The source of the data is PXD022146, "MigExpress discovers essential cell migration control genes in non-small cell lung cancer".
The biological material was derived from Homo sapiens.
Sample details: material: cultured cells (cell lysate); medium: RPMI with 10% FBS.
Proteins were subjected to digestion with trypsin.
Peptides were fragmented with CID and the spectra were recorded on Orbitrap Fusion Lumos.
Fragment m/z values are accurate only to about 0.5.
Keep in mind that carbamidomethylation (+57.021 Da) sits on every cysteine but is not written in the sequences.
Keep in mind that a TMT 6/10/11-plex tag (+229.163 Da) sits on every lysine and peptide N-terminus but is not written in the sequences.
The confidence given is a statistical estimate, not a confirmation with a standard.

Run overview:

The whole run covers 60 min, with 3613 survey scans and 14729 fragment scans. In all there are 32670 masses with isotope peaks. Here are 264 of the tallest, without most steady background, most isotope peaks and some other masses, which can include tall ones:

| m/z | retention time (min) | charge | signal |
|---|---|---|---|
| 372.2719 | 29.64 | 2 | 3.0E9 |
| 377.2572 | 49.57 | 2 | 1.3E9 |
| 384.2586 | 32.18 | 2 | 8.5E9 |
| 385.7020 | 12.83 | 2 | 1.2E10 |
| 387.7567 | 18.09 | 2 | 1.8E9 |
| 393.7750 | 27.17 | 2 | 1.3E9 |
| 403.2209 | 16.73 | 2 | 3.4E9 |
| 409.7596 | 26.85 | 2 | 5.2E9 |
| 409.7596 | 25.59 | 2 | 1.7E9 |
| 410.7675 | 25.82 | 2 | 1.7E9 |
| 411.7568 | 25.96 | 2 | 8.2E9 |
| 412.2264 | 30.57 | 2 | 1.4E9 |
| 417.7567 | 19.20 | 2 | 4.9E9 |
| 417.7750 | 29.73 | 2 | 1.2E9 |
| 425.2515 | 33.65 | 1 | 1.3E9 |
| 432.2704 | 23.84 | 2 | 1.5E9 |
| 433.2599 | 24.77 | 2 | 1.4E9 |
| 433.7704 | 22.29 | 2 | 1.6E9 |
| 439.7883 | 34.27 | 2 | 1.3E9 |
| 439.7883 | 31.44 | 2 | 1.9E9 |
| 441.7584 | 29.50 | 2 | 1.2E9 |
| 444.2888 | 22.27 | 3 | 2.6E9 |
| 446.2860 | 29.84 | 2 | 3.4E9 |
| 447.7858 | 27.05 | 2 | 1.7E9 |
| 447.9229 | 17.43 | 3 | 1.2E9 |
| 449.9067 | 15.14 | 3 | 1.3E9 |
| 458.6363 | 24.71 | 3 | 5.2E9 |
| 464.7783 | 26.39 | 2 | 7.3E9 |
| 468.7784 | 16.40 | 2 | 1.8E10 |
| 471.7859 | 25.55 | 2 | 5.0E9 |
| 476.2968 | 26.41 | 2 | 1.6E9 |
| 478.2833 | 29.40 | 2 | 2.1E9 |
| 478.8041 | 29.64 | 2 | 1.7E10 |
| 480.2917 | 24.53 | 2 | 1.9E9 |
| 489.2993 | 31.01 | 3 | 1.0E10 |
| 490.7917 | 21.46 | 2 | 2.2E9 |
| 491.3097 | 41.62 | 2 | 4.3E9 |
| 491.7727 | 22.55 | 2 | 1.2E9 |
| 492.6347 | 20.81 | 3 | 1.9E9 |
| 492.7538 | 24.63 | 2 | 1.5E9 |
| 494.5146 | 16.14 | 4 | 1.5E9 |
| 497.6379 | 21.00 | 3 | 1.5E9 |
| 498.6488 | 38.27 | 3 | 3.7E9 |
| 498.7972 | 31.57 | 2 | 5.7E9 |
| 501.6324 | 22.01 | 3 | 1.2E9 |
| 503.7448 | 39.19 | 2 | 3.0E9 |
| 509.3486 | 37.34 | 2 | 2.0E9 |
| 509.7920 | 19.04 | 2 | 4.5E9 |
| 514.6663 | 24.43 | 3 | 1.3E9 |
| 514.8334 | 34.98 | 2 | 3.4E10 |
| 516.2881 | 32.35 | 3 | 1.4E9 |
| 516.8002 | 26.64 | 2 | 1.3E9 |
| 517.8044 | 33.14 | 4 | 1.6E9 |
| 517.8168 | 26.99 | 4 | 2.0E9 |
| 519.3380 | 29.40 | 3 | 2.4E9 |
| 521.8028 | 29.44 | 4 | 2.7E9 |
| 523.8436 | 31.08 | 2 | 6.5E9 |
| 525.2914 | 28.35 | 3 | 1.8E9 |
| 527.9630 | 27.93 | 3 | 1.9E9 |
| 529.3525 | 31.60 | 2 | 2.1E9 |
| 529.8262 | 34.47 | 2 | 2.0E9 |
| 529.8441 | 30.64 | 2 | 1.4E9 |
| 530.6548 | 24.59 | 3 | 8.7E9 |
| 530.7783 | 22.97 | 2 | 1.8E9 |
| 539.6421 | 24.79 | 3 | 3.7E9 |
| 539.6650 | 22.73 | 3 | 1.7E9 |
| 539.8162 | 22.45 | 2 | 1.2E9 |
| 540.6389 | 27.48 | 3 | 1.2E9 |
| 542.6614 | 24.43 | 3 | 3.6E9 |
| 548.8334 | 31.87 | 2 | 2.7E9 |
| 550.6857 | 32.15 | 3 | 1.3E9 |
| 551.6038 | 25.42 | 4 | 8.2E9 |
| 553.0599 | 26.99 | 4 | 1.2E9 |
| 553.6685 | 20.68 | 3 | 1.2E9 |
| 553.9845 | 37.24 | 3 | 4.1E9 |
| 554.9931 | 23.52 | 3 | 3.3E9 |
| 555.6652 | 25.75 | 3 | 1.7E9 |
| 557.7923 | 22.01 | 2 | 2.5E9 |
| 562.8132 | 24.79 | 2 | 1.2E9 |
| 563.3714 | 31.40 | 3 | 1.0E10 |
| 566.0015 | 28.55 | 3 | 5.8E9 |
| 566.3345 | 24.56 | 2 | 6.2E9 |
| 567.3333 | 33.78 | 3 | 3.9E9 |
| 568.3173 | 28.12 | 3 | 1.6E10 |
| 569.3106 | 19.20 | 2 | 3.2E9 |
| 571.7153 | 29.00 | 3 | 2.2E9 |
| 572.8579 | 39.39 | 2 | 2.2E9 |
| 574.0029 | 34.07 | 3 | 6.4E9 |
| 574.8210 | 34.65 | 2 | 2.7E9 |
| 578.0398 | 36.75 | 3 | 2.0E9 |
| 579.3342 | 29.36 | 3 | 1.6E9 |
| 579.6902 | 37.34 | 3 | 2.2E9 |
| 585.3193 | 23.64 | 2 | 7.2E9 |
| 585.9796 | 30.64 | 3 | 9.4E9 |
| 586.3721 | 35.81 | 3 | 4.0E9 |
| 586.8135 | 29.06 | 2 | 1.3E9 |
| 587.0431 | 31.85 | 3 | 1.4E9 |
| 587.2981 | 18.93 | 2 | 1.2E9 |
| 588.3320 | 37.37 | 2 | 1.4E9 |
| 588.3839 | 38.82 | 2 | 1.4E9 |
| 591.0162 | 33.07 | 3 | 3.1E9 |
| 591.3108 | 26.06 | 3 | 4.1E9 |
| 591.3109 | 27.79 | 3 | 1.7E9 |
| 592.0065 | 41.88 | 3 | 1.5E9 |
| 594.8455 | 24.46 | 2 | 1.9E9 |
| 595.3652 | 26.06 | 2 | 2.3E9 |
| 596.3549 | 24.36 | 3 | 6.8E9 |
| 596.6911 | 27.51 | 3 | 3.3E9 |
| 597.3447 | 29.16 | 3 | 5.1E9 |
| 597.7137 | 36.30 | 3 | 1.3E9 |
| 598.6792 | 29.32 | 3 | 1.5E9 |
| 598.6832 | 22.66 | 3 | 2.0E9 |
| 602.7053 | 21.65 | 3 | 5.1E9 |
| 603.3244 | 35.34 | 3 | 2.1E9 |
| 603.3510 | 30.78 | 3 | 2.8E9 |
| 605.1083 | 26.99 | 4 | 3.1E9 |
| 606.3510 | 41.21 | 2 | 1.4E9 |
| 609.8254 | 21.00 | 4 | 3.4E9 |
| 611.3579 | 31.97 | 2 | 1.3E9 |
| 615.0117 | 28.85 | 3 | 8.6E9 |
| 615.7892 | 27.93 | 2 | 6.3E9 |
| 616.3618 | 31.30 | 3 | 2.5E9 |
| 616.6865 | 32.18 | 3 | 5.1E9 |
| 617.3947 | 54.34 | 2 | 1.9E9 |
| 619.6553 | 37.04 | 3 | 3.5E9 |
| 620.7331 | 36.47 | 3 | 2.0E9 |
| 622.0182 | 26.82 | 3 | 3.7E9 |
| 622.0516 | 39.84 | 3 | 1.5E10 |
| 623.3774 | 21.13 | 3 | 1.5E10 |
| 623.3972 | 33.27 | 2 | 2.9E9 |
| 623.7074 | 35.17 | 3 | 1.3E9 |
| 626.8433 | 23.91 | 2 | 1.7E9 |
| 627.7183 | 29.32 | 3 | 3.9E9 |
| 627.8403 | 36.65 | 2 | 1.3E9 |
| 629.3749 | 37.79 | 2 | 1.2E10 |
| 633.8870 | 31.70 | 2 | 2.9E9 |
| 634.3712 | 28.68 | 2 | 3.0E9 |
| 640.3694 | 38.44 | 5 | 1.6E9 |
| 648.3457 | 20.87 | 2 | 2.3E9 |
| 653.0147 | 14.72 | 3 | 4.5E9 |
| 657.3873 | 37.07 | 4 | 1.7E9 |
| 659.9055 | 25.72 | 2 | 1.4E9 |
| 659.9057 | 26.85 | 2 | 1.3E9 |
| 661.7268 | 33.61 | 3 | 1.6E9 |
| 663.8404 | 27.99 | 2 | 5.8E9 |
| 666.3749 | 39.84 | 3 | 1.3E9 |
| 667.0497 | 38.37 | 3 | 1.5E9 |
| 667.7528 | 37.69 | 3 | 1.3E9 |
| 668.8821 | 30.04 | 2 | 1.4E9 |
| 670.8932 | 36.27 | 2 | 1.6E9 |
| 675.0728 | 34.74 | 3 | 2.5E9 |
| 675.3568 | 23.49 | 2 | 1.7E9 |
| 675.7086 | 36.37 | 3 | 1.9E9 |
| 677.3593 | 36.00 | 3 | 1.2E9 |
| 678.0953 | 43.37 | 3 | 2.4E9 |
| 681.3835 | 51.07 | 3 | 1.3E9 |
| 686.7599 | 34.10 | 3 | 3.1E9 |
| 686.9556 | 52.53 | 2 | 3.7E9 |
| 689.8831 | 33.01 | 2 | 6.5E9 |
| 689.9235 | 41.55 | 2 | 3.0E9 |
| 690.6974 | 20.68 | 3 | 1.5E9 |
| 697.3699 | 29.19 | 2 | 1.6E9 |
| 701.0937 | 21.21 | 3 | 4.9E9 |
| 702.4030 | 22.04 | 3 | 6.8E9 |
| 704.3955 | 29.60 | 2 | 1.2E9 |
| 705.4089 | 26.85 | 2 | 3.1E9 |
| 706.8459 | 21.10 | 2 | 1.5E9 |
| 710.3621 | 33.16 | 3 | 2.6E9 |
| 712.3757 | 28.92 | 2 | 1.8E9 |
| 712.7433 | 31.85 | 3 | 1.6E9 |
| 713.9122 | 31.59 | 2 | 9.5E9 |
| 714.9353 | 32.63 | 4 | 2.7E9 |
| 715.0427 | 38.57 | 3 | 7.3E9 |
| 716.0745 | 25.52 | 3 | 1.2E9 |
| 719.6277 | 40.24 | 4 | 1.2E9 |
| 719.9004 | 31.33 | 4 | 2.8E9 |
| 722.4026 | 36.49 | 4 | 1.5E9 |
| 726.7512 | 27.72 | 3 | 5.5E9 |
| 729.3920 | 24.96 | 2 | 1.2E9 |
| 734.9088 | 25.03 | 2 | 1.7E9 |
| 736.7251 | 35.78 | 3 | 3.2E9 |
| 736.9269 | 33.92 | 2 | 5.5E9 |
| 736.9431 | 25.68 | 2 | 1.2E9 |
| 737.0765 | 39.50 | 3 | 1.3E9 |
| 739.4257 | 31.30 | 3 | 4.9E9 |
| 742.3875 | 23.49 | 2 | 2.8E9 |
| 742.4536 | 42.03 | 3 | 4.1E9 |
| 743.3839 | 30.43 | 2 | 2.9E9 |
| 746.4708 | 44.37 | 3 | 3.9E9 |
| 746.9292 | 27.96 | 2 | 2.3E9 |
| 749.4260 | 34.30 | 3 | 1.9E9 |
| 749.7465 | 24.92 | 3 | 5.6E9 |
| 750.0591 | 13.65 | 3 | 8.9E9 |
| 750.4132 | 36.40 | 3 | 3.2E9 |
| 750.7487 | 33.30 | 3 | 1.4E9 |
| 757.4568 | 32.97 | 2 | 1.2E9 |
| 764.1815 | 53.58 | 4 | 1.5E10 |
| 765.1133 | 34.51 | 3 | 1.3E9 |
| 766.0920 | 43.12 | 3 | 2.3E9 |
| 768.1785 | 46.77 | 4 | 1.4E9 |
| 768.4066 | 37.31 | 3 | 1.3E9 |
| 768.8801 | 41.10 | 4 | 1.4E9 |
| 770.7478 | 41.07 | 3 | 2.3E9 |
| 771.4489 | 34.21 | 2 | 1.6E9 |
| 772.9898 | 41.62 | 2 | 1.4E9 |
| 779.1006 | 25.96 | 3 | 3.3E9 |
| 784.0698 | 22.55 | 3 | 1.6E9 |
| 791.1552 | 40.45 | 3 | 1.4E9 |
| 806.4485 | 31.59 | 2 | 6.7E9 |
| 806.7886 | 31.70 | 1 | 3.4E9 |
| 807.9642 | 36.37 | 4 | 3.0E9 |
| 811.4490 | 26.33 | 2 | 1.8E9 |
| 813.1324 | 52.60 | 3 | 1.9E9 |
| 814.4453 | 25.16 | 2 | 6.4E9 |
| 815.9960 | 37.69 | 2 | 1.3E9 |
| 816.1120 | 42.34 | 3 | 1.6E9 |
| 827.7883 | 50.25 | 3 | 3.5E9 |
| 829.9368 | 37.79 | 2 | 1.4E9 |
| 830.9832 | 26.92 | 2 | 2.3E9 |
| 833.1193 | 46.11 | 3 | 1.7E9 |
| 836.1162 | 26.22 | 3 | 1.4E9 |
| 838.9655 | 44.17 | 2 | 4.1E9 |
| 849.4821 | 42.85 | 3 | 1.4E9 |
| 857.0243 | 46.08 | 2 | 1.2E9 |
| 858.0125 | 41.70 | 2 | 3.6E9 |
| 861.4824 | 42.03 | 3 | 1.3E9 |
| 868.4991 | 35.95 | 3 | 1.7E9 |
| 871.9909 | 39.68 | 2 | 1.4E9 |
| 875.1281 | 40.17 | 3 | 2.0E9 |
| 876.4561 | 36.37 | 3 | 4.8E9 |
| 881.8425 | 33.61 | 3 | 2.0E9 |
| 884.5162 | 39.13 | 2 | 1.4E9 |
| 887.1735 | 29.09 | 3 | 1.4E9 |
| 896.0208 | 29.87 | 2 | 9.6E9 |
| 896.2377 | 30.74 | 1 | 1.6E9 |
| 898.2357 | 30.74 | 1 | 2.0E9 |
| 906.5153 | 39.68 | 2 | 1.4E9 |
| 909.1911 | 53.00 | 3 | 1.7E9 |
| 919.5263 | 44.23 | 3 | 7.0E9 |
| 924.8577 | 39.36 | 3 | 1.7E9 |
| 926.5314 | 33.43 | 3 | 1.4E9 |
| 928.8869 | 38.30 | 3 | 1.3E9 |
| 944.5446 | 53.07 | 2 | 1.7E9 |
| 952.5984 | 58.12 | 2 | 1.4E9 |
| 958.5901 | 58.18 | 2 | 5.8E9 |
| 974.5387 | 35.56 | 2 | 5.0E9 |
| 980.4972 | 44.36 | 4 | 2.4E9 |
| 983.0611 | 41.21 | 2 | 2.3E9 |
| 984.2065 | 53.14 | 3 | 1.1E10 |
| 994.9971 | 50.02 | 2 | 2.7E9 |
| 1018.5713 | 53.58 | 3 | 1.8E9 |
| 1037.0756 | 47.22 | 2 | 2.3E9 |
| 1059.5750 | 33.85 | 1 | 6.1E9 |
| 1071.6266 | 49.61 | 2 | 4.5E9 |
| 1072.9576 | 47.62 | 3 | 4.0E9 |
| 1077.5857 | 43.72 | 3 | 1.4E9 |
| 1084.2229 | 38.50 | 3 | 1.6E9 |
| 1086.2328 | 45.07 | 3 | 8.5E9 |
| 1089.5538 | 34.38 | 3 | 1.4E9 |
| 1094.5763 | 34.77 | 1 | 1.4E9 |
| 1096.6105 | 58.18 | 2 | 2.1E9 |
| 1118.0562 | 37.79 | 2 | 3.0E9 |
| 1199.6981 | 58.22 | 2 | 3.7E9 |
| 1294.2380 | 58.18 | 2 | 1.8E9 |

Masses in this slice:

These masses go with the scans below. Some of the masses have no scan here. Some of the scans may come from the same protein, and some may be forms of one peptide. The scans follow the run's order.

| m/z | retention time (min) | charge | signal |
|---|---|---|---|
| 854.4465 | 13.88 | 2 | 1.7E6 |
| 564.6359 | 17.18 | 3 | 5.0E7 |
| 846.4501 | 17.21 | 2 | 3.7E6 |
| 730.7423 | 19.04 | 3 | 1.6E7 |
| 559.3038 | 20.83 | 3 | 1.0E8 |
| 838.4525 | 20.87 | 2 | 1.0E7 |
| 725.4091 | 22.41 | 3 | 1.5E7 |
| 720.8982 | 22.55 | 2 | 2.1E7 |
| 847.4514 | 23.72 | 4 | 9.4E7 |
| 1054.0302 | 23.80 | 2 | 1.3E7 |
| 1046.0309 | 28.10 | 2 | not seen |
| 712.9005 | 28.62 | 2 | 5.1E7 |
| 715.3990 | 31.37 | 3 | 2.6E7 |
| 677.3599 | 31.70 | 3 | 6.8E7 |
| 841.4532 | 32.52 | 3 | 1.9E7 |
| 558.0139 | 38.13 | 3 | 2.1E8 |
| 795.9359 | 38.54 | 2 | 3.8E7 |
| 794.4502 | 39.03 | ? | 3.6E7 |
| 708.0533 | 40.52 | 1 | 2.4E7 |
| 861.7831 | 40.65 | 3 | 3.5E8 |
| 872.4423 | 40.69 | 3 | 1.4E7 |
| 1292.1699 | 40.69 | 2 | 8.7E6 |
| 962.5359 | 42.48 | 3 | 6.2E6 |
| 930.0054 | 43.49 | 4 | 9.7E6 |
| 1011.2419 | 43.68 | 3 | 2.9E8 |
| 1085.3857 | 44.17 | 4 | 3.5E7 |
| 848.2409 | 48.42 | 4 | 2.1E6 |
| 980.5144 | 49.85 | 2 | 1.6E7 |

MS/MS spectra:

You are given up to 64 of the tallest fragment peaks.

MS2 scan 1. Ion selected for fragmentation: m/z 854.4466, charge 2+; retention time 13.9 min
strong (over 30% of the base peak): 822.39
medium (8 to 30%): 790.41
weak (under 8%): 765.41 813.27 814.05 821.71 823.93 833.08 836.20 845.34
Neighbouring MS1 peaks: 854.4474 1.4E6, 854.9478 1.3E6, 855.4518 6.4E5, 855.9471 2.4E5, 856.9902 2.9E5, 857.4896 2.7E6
Annotation: 765.41 (y4) | 845.34 (precursor-H2O++)
Interpretation: TM(ox)AQHEELM(ox)K
Confidence: weak, 60%
Source protein: Nucleoprotein TPR (TPR, P12270), if the peptide is right

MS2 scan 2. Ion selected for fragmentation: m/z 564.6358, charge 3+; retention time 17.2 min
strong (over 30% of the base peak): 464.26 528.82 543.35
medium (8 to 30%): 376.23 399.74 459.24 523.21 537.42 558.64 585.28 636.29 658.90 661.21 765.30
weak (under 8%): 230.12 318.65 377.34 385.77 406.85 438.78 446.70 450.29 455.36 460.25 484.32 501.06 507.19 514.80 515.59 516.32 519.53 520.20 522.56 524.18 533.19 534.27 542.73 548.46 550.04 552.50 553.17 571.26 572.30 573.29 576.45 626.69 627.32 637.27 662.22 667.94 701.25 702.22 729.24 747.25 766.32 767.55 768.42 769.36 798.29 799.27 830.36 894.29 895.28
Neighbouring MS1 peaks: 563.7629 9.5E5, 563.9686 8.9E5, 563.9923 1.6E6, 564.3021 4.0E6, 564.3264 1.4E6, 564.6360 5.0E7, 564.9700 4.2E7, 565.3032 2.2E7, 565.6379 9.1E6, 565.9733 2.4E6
Annotation: 376.23 (y1 +K) | 523.21 (y2 +M(ox)) | 636.29 (y3 +L) | 318.65 (y3++) | 765.30 (y4 +E) | 894.29 (y5 +E) | 516.32 (y6++ +H) | 533.19 (b3 +TMA) | 661.21 (b4 +Q) | 798.29 (b5 +H) | 399.74 (b5++) | 464.26 (b6++ +E) | 528.82 (b7++ +E) | 585.28 (b8++ +L) | 658.90 (b9++ +M(ox)) | 571.26 (y7-H2O++) | 558.64 (precursor-H2O+++) | 377.34 (y1 iso1) | 524.18 (y2 iso1) | 637.27 (y3 iso1) | 662.22 (b4 iso1) | 766.32 (y4 iso1) | 799.27 (b5 iso1) | 895.28 (y5 iso1)
Interpretation: TMAQHEELM(ox)K
Confidence: very strong, 99%
Source protein: Nucleoprotein TPR (TPR, P12270)

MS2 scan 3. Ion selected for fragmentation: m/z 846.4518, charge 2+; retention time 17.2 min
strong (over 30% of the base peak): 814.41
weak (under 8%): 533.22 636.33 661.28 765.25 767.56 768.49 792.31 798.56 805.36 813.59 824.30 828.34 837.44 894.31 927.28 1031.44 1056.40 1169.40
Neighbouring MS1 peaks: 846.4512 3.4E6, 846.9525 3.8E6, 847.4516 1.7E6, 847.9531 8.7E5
Same neutral mass as scan 2, in a different charge state and at about the same time. Recurring here: scan 2's b4, b5 and y3.
Annotation: 636.33 (y3 +LM(ox)K) | 661.28 (b4) | 798.56 (b5 +H) | 1056.40 (b7 +EE) | 837.44 (precursor-H2O++)
Interpretation: TMAQHEELM(ox)K
Confidence: strong, 90%
Source protein: Nucleoprotein TPR (TPR, P12270)

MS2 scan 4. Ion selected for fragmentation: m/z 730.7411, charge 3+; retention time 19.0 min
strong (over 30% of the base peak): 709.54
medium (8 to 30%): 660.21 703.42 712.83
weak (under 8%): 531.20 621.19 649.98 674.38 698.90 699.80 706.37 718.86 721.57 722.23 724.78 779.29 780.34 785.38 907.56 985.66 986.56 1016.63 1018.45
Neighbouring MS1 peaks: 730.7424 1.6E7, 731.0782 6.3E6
Annotation: 722.23 (y5) | 779.29 (y6 +G) | 706.37 (b8++) | 780.34 (y6 iso1)
Interpretation: M(ox)GQKEYSIGTGSTK
Confidence: strong, 90%
Source protein: Interferon-induced, double-stranded RNA-activated protein kinase (EIF2AK2, P19525)

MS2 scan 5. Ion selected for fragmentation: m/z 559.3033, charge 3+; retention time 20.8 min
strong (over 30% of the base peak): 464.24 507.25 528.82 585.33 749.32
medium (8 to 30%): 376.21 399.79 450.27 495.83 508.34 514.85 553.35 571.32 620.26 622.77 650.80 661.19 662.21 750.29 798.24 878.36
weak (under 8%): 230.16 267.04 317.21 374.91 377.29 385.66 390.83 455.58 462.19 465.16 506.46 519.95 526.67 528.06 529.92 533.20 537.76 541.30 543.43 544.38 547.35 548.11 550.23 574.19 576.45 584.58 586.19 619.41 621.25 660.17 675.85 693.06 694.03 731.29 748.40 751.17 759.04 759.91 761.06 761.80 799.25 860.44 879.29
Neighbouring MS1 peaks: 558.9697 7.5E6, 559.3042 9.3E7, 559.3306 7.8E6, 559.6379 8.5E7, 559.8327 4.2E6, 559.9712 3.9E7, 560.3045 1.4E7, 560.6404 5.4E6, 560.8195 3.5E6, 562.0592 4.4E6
Against scan 2, the neutral mass is about 16.00 Da lighter. Shared peaks include scan 2's b3, b4, b5, b5++, b6++, b7++, b8++ and y1. Moved by the same mass, divided by the ion's charge: scan 2's b9++ to 650.80, y2 to 507.25, y3 to 620.26, y4 to 749.32, y5 to 878.36.
Annotation: 376.21 (y1 +K) | 507.25 (y2 +M) | 620.26 (y3 +L) | 749.32 (y4 +E) | 878.36 (y5 +E) | 462.19 (b2 +TM) | 533.20 (b3 +A) | 661.19 (b4 +Q) | 798.24 (b5 +H) | 399.79 (b5++) | 464.24 (b6++ +E) | 528.82 (b7++ +E) | 585.33 (b8++ +L) | 650.80 (b9++ +M) | 731.29 (y4-H2O) | 553.35 (precursor-H2O+++) | 377.29 (y1 iso1) | 621.25 (y3 iso1) | 662.21 (b4 iso1) | 750.29 (y4 iso1) | 799.25 (b5 iso1) | 879.29 (y5 iso1)
Interpretation: TMAQHEELMK
Confidence: very strong, 99%
Source protein: Nucleoprotein TPR (TPR, P12270)

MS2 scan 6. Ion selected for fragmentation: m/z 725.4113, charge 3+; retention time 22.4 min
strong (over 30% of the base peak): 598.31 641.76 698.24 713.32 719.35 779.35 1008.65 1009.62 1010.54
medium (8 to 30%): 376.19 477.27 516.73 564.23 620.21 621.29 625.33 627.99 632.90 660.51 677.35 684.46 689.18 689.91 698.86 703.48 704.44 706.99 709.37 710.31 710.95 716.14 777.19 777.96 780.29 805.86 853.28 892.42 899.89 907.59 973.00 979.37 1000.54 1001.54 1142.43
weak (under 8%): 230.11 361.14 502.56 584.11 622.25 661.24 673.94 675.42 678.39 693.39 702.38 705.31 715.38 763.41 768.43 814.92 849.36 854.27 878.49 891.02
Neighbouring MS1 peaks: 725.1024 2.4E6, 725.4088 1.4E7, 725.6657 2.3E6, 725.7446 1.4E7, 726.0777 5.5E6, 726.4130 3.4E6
Annotation: 376.19 (y1 +K) | 477.27 (y2 +T) | 564.23 (y3 +S) | 621.29 (y4 +G) | 779.35 (y6 +GT) | 892.42 (y7 +I) | 979.37 (y8 +S) | 1142.43 (y9 +Y) | 814.92 (y11++ +KE) | 907.59 (y13++ +GQ) | 361.14 (b1 +M) | 516.73 (b5++) | 598.31 (b6++ +Y) | 641.76 (b7++ +S) | 698.24 (b8++ +I) | 777.19 (b10++ +GT) | 849.36 (b12++ +GS) | 899.89 (b13++ +T) | 632.90 (b7-H2O++) | 768.43 (b10-H2O++) | 891.02 (b13-H2O++) | 805.86 (b11++ or y11-H2O++) | 719.35 (precursor-H2O+++) | 622.25 (y4 iso1) | 780.29 (y6 iso1)
Interpretation: MGQKEYSIGTGSTK
Confidence: very strong, 99%
Source protein: Interferon-induced, double-stranded RNA-activated protein kinase (EIF2AK2, P19525)

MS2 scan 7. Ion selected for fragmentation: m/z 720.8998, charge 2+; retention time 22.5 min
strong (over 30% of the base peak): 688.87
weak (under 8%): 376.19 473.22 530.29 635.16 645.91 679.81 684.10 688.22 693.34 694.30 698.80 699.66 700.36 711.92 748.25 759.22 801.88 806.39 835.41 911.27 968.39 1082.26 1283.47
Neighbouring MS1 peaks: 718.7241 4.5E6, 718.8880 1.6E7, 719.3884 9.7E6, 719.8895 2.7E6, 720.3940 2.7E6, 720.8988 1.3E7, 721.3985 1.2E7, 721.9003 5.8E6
Annotation: 376.19 (y1 +K) | 473.22 (y2 +P) | 530.29 (y3 +G) | 693.34 (y4 +Y) | 635.16 (b3 +EM(ox)E) | 748.25 (b4 +L) | 968.39 (b6 +YG) | 711.92 (precursor-H2O++) | 694.30 (y4 iso1)
Interpretation: EM(ox)ELYGPK
Confidence: strong, 90%
Source protein: Chromobox protein homolog 8 (CBX8, Q9HC52)

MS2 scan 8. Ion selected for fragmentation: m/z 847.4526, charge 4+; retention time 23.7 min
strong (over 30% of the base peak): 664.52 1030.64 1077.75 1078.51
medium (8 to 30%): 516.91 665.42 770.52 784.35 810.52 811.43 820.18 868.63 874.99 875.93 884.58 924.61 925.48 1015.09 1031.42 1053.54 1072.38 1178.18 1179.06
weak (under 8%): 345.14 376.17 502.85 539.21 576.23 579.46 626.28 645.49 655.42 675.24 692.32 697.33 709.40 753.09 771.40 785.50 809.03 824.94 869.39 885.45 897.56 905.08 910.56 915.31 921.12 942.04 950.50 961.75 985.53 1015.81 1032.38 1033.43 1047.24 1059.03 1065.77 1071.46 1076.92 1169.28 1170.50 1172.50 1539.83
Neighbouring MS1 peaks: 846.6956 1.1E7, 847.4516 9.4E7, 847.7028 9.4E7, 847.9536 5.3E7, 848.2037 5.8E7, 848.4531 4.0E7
Annotation: none made
Interpretation: none found

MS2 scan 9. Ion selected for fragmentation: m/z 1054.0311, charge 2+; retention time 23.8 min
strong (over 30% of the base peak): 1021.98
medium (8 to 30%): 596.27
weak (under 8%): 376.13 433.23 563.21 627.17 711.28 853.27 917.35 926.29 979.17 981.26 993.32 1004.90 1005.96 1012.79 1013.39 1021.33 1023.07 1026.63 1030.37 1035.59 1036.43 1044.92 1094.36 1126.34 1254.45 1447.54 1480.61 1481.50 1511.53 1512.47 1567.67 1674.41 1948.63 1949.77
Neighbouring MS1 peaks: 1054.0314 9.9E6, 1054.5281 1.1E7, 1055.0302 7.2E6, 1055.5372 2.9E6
Annotation: 376.13 (y1 +K) | 433.23 (y2 +G) | 596.27 (y3 +Y) | 711.28 (y4 +D) | 1013.39 (y7 +SSQ) | 1480.61 (y11) | 1567.67 (y12 +S) | 627.17 (b3 +YM(ox)S) | 853.27 (b5 +PE) | 1094.36 (b7 +QI) | 1511.53 (b11) | 1044.92 (precursor-H2O++) | 1481.50 (y11 iso1) | 1512.47 (b11 iso1)
Interpretation: YM(ox)SPEQISSQDYGK
Confidence: very strong, 99%
Source protein: Interferon-induced, double-stranded RNA-activated protein kinase (EIF2AK2, P19525)

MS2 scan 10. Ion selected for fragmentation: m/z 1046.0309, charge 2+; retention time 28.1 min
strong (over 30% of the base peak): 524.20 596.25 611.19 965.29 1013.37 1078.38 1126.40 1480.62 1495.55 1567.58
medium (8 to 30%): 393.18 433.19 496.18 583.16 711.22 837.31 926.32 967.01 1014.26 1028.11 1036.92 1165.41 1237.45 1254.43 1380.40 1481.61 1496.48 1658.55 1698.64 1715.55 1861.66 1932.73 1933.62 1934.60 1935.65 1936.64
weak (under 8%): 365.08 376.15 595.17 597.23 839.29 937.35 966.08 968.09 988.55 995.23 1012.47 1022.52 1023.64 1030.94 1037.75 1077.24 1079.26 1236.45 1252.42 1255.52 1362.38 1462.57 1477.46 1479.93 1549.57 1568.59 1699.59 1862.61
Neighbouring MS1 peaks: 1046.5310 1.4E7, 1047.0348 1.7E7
Relative to scan 9, this peptide measures about 16.00 Da lighter. Recurring here: scan 9's y1, y2, y3, y4, y7, y11 and y12. Shifted by that mass: that scan's b3 to 611.19, b5 to 837.31, b7 to 1078.38, b11 to 1495.55.
Annotation: 376.15 (y1 +K) | 433.19 (y2 +G) | 596.25 (y3 +Y) | 711.22 (y4 +D) | 839.29 (y5 +Q) | 926.32 (y6 +S) | 1013.37 (y7 +S) | 1126.40 (y8 +I) | 1254.43 (y9 +Q) | 1480.62 (y11 +PE) | 1567.58 (y12 +S) | 1698.64 (y13 +M) | 393.18 (b1 +Y) | 524.20 (b2 +M) | 611.19 (b3 +S) | 837.31 (b5 +PE) | 965.29 (b6 +Q) | 1078.38 (b7 +I) | 1165.41 (b8 +S) | 1252.42 (b9 +S) | 1380.40 (b10 +Q) | 1495.55 (b11 +D) | 1658.55 (b12 +Y) | 1715.55 (b13 +G) | 995.23 (y7-H2O) | 1236.45 (y9-H2O) | 1237.45 (y9-NH3) | 1462.57 (y11-H2O) | 1549.57 (y12-H2O) | 1362.38 (b10-H2O) | 1477.46 (b11-H2O) | 365.08 (a1) | 496.18 (a2) | 583.16 (a3) | 937.35 (a6) | 1036.92 (precursor-H2O++) | 597.23 (y3 iso1) | 1014.26 (y7 iso1) | 1079.26 (b7 iso1) | 1255.52 (y9 iso1) | 1481.61 (y11 iso1) | 1496.48 (b11 iso1) | 1568.59 (y12 iso1) | 1699.59 (y13 iso1)
Interpretation: YMSPEQISSQDYGK
Confidence: very strong, 99%
Source protein: Interferon-induced, double-stranded RNA-activated protein kinase (EIF2AK2, P19525)

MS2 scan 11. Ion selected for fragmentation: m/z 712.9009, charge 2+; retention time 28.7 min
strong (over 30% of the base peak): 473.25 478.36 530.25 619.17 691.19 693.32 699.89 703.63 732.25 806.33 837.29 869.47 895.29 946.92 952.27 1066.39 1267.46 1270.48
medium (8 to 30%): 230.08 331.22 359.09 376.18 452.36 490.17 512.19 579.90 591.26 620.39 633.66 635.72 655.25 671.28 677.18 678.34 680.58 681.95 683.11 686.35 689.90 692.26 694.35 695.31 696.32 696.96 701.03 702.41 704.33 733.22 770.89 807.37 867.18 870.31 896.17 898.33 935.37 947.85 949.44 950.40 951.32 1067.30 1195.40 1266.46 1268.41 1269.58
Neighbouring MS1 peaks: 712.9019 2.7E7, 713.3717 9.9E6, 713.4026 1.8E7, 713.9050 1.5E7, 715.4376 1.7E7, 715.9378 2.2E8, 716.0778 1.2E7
Relative to scan 7, the neutral mass is about 16.00 Da lighter. Shared peaks include that scan's y1, y2, y3 and y4. Shifted by that mass: scan 7's b3 to 619.17, b4 to 732.25, b6 to 952.27.
Annotation: 376.18 (y1 +K) | 473.25 (y2 +P) | 530.25 (y3 +G) | 693.32 (y4 +Y) | 806.33 (y5 +L) | 935.37 (y6 +E) | 1066.39 (y7 +M) | 359.09 (b1 +E) | 490.17 (b2 +M) | 619.17 (b3 +E) | 732.25 (b4 +L) | 895.29 (b5 +Y) | 952.27 (b6 +G) | 512.19 (y3-H2O) | 331.22 (a1) | 591.26 (a3) | 703.63 (precursor-H2O++) | 694.35 (y4 iso1) | 733.22 (b4 iso1) | 807.37 (y5 iso1) | 896.17 (b5 iso1) | 1067.30 (y7 iso1)
Interpretation: EMELYGPK
Confidence: very strong, 99%
Source protein: Chromobox protein homolog 8 (CBX8, Q9HC52)

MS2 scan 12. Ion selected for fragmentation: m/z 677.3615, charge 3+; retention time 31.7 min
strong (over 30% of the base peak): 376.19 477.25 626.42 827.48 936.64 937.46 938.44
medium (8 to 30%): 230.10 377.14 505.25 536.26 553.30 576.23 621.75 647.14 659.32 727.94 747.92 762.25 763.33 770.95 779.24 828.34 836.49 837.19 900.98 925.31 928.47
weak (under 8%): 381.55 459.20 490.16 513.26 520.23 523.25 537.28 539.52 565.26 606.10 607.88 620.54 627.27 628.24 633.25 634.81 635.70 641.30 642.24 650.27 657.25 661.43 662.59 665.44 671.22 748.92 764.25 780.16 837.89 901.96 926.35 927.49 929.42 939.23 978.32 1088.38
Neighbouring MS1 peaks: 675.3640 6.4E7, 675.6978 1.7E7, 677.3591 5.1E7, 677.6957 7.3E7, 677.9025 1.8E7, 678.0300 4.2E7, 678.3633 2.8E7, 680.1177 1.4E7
Annotation: 376.19 (y1 +K) | 536.26 (y2 +C) | 665.44 (y3 +E) | 762.25 (y4 +P) | 925.31 (y5 +Y) | 626.42 (y8++ +GLR) | 770.95 (y10++ +CE) | 827.48 (y11++ +L) | 490.16 (b2 +FL) | 650.27 (b3 +C) | 779.24 (b4 +E) | 836.49 (b5 +G) | 553.30 (b7++ +LR) | 634.81 (b8++ +Y) | 747.92 (b10++ +PE) | 647.14 (y3-H2O) | 537.28 (y2 iso1) | 780.16 (b4 iso1) | 926.35 (y5 iso1)
Interpretation: FLCEGLRYPECK
Confidence: very strong, 99%
Source protein: NACHT, LRR and PYD domains-containing protein 2 (NLRP2, Q9NX02)

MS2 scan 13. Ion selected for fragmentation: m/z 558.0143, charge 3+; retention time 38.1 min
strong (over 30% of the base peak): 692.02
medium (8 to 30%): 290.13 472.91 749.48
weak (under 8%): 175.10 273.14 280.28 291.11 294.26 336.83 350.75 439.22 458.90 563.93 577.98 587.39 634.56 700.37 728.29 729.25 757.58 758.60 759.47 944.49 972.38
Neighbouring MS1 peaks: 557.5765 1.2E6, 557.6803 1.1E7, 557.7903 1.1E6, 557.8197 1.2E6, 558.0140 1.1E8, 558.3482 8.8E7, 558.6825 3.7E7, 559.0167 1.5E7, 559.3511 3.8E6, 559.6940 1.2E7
Annotation: none made
Interpretation: LRETM(ox)PLPLK
Confidence: moderate, 70%
Source protein: Regulator of G-protein signaling 7-binding protein (RGS7BP, Q6MZT1), if the peptide is right

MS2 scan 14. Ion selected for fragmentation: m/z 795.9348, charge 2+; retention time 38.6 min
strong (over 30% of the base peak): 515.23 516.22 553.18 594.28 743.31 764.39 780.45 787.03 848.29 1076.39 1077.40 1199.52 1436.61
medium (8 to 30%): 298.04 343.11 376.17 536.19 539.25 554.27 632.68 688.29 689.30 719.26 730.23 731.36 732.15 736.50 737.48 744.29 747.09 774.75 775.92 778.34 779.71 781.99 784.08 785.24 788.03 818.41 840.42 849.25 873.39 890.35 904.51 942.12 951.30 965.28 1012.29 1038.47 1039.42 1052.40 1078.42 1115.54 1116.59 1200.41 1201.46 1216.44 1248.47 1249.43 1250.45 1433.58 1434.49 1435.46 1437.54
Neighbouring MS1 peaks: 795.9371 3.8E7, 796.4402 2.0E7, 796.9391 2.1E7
Annotation: 376.17 (y1 +K) | 539.25 (y2 +Y) | 743.31 (y4 +GF) | 1076.39 (y7 +GFE) | 1248.47 (y9 +GD) | 343.11 (b1 +L) | 515.23 (b3 +GD) | 719.26 (b5 +GF) | 848.29 (b6 +E) | 1052.40 (b8 +GF) | 787.03 (precursor-H2O++) | 516.22 (b3 iso1) | 744.29 (y4 iso1) | 849.25 (b6 iso1)
Interpretation: LGDGFEGFYK
Confidence: very strong, 99%
Source protein: Endoplasmic reticulum aminopeptidase 2 (ERAP2, Q6P179)

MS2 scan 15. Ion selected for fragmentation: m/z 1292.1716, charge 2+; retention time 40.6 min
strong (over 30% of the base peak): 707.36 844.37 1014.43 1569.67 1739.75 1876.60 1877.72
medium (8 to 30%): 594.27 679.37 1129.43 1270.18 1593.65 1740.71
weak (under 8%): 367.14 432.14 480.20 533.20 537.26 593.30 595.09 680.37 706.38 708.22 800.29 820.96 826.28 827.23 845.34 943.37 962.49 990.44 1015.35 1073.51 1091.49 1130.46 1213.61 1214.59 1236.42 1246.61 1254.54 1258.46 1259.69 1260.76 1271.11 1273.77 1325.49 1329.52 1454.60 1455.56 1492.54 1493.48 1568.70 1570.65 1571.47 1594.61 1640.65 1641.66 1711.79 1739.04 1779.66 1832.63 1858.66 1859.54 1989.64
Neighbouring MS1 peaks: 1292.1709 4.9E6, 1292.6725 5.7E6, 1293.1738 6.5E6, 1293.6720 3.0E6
Annotation: 432.14 (y3 +PCR) | 533.20 (y4 +T) | 844.37 (y7 +PTL) | 943.37 (y8 +V) | 1014.43 (y9 +A) | 1129.43 (y10 +D) | 1258.46 (y11 +E) | 1329.52 (y12 +A) | 1492.54 (y13 +Y) | 1593.65 (y14 +T) | 1779.66 (y15 +W) | 1876.60 (y16 +P) | 367.14 (b1 +H) | 480.20 (b2 +L) | 537.26 (b3 +G) | 594.27 (b4 +G) | 707.36 (b5 +I) | 990.44 (b7 +PW) | 1091.49 (b8 +T) | 1254.54 (b9 +Y) | 1325.49 (b10 +A) | 1454.60 (b11 +E) | 1569.67 (b12 +D) | 1640.65 (b13 +A) | 1739.75 (b14 +V) | 826.28 (y7-H2O) | 827.23 (y7-NH3) | 1073.51 (b8-H2O) | 1236.42 (b9-H2O) | 679.37 (a5) | 962.49 (a7) | 1711.79 (a14) | 595.09 (b4 iso1) | 708.22 (b5 iso1) | 845.34 (y7 iso1) | 1015.35 (y9 iso1) | 1130.46 (y10 iso1) | 1455.56 (b11 iso1) | 1493.48 (y13 iso1) | 1570.65 (b12 iso1) | 1594.61 (y14 iso1) | 1641.66 (b13 iso1) | 1740.71 (b14 iso1) | 1877.72 (y16 iso1)
Interpretation: HLGGIPWTYAEDAVPTLTPCR
Confidence: very strong, 99%
Source protein: Cytochrome b-c1 complex subunit 1, mitochondrial (UQCRC1, P31930)

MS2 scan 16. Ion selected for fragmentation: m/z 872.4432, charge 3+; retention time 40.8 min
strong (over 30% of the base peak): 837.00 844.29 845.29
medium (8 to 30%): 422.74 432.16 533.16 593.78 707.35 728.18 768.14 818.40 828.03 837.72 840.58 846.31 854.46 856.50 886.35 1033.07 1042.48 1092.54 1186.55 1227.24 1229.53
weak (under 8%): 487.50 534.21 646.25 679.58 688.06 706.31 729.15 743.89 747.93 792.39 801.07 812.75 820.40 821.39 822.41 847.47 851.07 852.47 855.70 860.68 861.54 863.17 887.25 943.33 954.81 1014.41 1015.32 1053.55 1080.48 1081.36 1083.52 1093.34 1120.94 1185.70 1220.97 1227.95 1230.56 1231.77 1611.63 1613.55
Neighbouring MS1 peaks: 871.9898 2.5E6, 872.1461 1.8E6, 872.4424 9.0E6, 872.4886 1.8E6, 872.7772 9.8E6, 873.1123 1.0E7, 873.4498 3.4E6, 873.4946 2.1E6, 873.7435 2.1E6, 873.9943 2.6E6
Against scan 15, the neutral mass is about 31.98 Da heavier. Shared peaks include scan 15's b5, y3, y4, y7, y8 and y9.
Annotation: 432.16 (y3 +PCR) | 533.16 (y4 +T) | 646.25 (y5 +L) | 844.29 (y7 +PT) | 422.74 (y7++) | 943.33 (y8 +V) | 1014.41 (y9 +A) | 954.81 (y16++) | 707.35 (b5) | 743.89 (b11++) | 837.00 (b13++ +DA) | 886.35 (b14++ +V) | 1042.48 (b17++ +PTL) | 1092.54 (b18++ +T) | 1220.97 (b20++ +PC) | 792.39 (b12-H2O++) | 828.03 (b13-H2O++) | 1033.07 (b17-H2O++) | 1083.52 (b18-H2O++) | 534.21 (y4 iso1) | 845.29 (y7 iso1)
Interpretation: HLGGIPW(diox)TYAEDAVPTLTPCR
Confidence: moderate, 80%
Source protein: Cytochrome b-c1 complex subunit 1, mitochondrial (UQCRC1, P31930), if the peptide is right

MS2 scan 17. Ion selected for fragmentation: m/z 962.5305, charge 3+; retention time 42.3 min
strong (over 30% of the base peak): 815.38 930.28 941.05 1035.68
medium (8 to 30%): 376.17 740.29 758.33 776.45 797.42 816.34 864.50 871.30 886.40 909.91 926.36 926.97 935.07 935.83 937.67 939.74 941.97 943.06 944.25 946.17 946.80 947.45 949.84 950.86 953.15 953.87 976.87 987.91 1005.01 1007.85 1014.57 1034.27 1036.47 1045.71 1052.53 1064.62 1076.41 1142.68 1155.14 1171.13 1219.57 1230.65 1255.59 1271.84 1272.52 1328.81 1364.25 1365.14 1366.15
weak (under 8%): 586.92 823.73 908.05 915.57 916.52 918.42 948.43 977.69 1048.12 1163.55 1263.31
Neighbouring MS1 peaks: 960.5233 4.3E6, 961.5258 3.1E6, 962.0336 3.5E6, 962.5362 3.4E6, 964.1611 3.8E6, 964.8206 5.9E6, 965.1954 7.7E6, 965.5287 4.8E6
Annotation: 376.17 (y1 +K) | 815.38 (y5) | 586.92 (y6++ +K) | 926.97 (y11++) | 1064.62 (y13++ +IY) | 1171.13 (y15++ +NV) | 1272.52 (y16++ +W(ox)) | 758.33 (b4) | 1163.55 (b7 +IYE) | 1035.68 (b12++) | 1255.59 (b16++) | 1263.31 (y16-H2O++) | 740.29 (y8++ or b4-H2O) | 797.42 (y9++ or y5-H2O) | 816.34 (y5 iso1)
Interpretation: IW(ox)NVIYEENCFKPQTIK
Confidence: strong, 85%
Source protein: ERO1-like protein alpha (ERO1A, Q96HE7)

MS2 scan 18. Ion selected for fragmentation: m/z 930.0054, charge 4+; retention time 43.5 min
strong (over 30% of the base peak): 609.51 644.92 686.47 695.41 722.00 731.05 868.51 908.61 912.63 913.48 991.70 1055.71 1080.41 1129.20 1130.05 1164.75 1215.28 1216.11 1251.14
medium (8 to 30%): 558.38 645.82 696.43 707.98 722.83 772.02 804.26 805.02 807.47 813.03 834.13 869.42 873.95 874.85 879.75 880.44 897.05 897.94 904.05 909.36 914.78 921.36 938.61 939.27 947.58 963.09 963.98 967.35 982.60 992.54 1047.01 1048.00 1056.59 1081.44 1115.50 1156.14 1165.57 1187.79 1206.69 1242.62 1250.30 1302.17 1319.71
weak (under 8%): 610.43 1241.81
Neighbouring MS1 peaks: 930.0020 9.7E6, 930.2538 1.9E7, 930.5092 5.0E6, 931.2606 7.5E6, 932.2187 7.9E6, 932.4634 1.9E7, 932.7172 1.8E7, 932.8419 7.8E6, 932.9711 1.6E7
Annotation: 1115.50 (y8) | 558.38 (y8++) | 707.98 (y11++ +AVE) | 772.02 (y12++ +Q) | 807.47 (y13++ +A) | 912.63 (y15++ +PL) | 963.09 (y16++ +T) | 991.70 (y17++ +G) | 1055.71 (y18++ +Q) | 1129.20 (y19++ +F) | 1164.75 (y20++ +A) | 1215.28 (y21++ +T) | 1251.14 (y22++ +A) | 967.35 (b6) | 1080.41 (b7 +L) | 609.51 (b8++ +H) | 644.92 (b9++ +A) | 695.41 (b10++ +T) | 731.05 (b11++ +A) | 868.51 (b13++ +FQ) | 897.05 (b14++ +G) | 947.58 (b15++ +T) | 1187.79 (b20++) | 1302.17 (b22++ +VE) | 1241.81 (y22-H2O++) | 938.61 (b15-H2O++) | 804.26 (b5 or b12++) | 1081.44 (b7 iso1)
Interpretation: DVVFNYLHATAFQGTPLAQAVEGPSENVRK
Confidence: very strong, 99%
Source protein: Cytochrome b-c1 complex subunit 1, mitochondrial (UQCRC1, P31930)

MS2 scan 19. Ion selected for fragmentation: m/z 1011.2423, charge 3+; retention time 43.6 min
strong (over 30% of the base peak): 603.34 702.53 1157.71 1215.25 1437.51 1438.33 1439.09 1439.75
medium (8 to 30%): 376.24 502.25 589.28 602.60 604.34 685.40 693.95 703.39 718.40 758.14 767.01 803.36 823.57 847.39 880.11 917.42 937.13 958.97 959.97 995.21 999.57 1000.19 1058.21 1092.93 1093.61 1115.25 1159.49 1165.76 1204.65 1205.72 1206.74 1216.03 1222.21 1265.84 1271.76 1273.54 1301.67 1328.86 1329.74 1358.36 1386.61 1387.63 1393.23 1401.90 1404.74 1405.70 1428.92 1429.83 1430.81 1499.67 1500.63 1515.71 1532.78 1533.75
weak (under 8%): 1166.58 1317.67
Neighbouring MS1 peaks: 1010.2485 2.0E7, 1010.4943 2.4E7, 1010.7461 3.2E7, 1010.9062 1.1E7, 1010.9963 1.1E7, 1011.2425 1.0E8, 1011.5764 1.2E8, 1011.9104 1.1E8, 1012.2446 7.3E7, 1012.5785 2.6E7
Annotation: 376.24 (y1 +K) | 603.34 (y3 +LN) | 718.40 (y4 +D) | 847.39 (y5 +E) | 1204.65 (y6 +K) | 1317.67 (y7 +L) | 1404.74 (y8 +S) | 1532.78 (y9 +Q) | 767.01 (y9++) | 823.57 (y10++ +I) | 880.11 (y11++ +L) | 937.13 (y12++ +N) | 1058.21 (y14++ +NQ) | 1115.25 (y15++ +N) | 1165.76 (y16++ +T) | 1222.21 (y17++ +L) | 1265.84 (y18++ +S) | 1301.67 (y19++ +A) | 1358.36 (y20++ +N) | 502.25 (b3 +SNA) | 589.28 (b4 +S) | 803.36 (b6 +LT) | 917.42 (b7 +N) | 1159.49 (b9 +NQ) | 1273.54 (b10 +N) | 1386.61 (b11 +L) | 693.95 (b11++) | 1499.67 (b12 +I) | 1093.61 (b16++) | 1157.71 (b17++ +E) | 1215.25 (b18++ +D) | 1271.76 (b19++ +L) | 1328.86 (b20++ +N) | 604.34 (y3 iso1) | 1205.72 (y6 iso1) | 1387.63 (b11 iso1) | 1405.70 (y8 iso1) | 1500.63 (b12 iso1) | 1533.75 (y9 iso1)
Interpretation: SNASLTNNQNLIQSLKEDLNK
Confidence: very strong, 99%
Source protein: Nucleoprotein TPR (TPR, P12270)

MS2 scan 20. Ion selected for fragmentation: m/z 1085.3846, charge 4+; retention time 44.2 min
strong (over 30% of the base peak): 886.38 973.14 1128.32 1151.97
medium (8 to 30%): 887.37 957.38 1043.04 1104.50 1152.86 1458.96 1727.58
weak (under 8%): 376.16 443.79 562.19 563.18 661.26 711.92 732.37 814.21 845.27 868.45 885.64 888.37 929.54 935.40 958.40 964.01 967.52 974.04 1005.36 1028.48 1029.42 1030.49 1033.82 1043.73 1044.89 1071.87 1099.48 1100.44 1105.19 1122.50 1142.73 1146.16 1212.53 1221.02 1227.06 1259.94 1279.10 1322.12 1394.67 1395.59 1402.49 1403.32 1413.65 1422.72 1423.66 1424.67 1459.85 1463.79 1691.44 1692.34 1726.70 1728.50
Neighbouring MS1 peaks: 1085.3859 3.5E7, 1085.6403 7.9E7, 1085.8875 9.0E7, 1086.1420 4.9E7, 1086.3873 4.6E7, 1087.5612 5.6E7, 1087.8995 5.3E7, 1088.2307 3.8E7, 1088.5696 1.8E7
Annotation: 376.16 (y1 +K) | 562.19 (y3 +GE) | 661.26 (y4 +V) | 886.38 (y6 +PQ) | 443.79 (y6++) | 957.38 (y7 +A) | 1028.48 (y8 +A) | 1099.48 (y9 +A) | 1422.72 (y12 +PLL) | 1458.96 (b20++) | 973.14 (b20+++) | 1043.04 (b22+++ +PL) | 1104.50 (b24+++ +LA) | 1691.44 (b25++ +A) | 1128.32 (b25+++) | 1151.97 (b26+++ +A) | 563.18 (y3 iso1) | 887.37 (y6 iso1) | 958.40 (y7 iso1) | 1029.42 (y8 iso1) | 1100.44 (y9 iso1) | 1423.66 (y12 iso1)
Interpretation: NSSTIIQNPVETPKKDYSLLPLLAAAPQVGEK
Confidence: very strong, 99%
Source protein: Coilin (COIL, P38432)

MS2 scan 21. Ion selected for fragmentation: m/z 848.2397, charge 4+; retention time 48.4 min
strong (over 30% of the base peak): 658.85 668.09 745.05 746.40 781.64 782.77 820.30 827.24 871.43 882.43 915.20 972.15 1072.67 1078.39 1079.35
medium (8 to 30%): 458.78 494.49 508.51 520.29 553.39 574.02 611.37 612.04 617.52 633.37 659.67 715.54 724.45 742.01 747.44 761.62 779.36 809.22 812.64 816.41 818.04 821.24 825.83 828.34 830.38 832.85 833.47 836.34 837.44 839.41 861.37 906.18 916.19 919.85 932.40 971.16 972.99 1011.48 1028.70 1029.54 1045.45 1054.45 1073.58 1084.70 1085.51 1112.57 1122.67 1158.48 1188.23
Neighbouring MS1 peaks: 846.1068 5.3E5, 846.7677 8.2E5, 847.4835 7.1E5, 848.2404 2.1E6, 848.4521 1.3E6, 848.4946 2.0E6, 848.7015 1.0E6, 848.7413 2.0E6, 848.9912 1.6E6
Annotation: 520.29 (y4) | 633.37 (y5 +I) | 746.40 (y6 +L) | 861.37 (y7 +D) | 932.40 (y8 +A) | 1045.45 (y9 +L) | 1158.48 (y10 +L) | 915.20 (y14++) | 972.15 (y15++ +N) | 1028.70 (y16++ +I) | 1079.35 (y17++ +T) | 1122.67 (y18++ +S) | 1188.23 (y19++ +M) | 458.78 (b4++) | 508.51 (b5++ +V) | 574.02 (b6++ +M) | 617.52 (b7++ +S) | 668.09 (b8++ +T) | 724.45 (b9++ +I) | 781.64 (b10++ +N) | 745.05 (b14+++) | 820.30 (b16+++ +LL) | 882.43 (b18+++ +AD) | 1072.67 (b23+++) | 747.44 (y6 iso1)
Interpretation: EKVTVMSTINPTKDLLADLIGCQR
Confidence: very strong, 99%
Source protein: Serine/threonine-protein kinase PRP4 homolog (PRP4K, Q13523)

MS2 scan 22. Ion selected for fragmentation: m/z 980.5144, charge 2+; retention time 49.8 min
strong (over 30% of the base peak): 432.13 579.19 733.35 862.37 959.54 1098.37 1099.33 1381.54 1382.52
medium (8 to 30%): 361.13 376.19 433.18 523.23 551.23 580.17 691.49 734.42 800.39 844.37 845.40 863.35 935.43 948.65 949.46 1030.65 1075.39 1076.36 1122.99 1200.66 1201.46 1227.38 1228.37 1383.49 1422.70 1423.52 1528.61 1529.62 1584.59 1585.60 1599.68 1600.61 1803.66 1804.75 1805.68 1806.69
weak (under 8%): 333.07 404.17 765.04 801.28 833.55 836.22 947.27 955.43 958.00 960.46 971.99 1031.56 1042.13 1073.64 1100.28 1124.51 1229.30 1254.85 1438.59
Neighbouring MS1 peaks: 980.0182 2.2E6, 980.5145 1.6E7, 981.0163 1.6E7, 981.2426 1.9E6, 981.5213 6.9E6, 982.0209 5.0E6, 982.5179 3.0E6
Annotation: 376.19 (y1 +K) | 523.23 (y2 +F) | 733.35 (y4 +PL) | 862.37 (y5 +E) | 1124.51 (y7 +FD) | 1381.54 (y9 +PC) | 691.49 (y9++) | 1528.61 (y10 +F) | 765.04 (y10++) | 1599.68 (y11 +A) | 800.39 (y11++) | 361.13 (b1 +M) | 432.13 (b2 +A) | 579.19 (b3 +F) | 836.22 (b5 +PC) | 1098.37 (b7 +FD) | 1227.38 (b8 +E) | 1584.59 (b11 +PLF) | 844.37 (y5-H2O) | 333.07 (a1) | 404.17 (a2) | 551.23 (a3) | 955.43 (a6) | 433.18 (b2 iso1) | 580.17 (b3 iso1) | 734.42 (y4 iso1) | 863.35 (y5 iso1) | 1099.33 (b7 iso1)
Interpretation: MAFPCFDEPLFK
Confidence: very strong, 99%
Source protein: Endoplasmic reticulum aminopeptidase 2 (ERAP2, Q6P179)

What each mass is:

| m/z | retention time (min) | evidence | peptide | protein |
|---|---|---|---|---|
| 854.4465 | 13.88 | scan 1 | TM(ox)AQHEELM(ox)K (uncertain) | TPR, if the peptide is right |
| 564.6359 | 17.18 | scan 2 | TMAQHEELM(ox)K | TPR |
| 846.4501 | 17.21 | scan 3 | TMAQHEELM(ox)K | TPR |
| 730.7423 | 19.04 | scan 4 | M(ox)GQKEYSIGTGSTK | EIF2AK2 |
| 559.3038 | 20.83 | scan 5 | TMAQHEELMK | TPR |
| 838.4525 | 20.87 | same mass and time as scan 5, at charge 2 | TMAQHEELMK | TPR |
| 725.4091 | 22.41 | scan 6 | MGQKEYSIGTGSTK | EIF2AK2 |
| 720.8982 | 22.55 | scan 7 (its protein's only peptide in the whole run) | EM(ox)ELYGPK | CBX8 (rests on one peptide) |
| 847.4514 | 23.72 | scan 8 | unlabelled | - |
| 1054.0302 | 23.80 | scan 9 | YM(ox)SPEQISSQDYGK | EIF2AK2 |
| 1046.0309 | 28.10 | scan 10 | YMSPEQISSQDYGK | EIF2AK2 |
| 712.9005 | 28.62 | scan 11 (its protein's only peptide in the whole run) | EMELYGPK | CBX8 (rests on one peptide) |
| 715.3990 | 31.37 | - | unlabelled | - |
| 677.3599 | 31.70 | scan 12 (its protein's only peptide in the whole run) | FLCEGLRYPECK | NLRP2 (rests on one peptide) |
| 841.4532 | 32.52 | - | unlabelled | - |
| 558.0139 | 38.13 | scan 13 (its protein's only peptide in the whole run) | LRETM(ox)PLPLK (uncertain) | RGS7BP, if the peptide is right (rests on one peptide) |
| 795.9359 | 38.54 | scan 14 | LGDGFEGFYK | ERAP2 |
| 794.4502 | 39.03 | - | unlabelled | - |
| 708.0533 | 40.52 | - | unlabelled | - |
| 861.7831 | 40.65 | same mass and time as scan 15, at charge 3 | HLGGIPWTYAEDAVPTLTPCR | UQCRC1 |
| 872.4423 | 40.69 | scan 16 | HLGGIPW(diox)TYAEDAVPTLTPCR (uncertain) | UQCRC1, if the peptide is right |
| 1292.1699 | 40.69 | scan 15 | HLGGIPWTYAEDAVPTLTPCR | UQCRC1 |
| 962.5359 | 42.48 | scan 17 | IW(ox)NVIYEENCFKPQTIK | ERO1A |
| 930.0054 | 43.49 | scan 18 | DVVFNYLHATAFQGTPLAQAVEGPSENVRK | UQCRC1 |
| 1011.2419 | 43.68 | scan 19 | SNASLTNNQNLIQSLKEDLNK | TPR |
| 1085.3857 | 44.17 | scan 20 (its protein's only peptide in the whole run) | NSSTIIQNPVETPKKDYSLLPLLAAAPQVGEK | COIL (rests on one peptide) |
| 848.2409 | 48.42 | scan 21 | EKVTVMSTINPTKDLLADLIGCQR | PRP4K |
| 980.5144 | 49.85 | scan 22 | MAFPCFDEPLFK | ERAP2 |

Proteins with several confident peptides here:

- Scans 2, 3, 5 and 19: 2 peptides of Nucleoprotein TPR (TPR, P12270). These scans cover residues 1255-1264 and 1385-1405 of its 2363 residues. Scan 1 may belong here too.
- Scans 4, 6, 9 and 10: 2 peptides of Interferon-induced, double-stranded RNA-activated protein kinase (EIF2AK2, P19525). These scans cover residues 137-150 and 454-467 of its 551 residues.
- Scans 14 and 22: 2 peptides of Endoplasmic reticulum aminopeptidase 2 (ERAP2, Q6P179). These scans cover residues 172-181 and 206-217 of its 960 residues.
- Scans 15 and 18: 2 peptides of Cytochrome b-c1 complex subunit 1, mitochondrial (UQCRC1, P31930). These scans cover residues 181-210 and 249-269 of its 480 residues. Scan 16 may belong here too.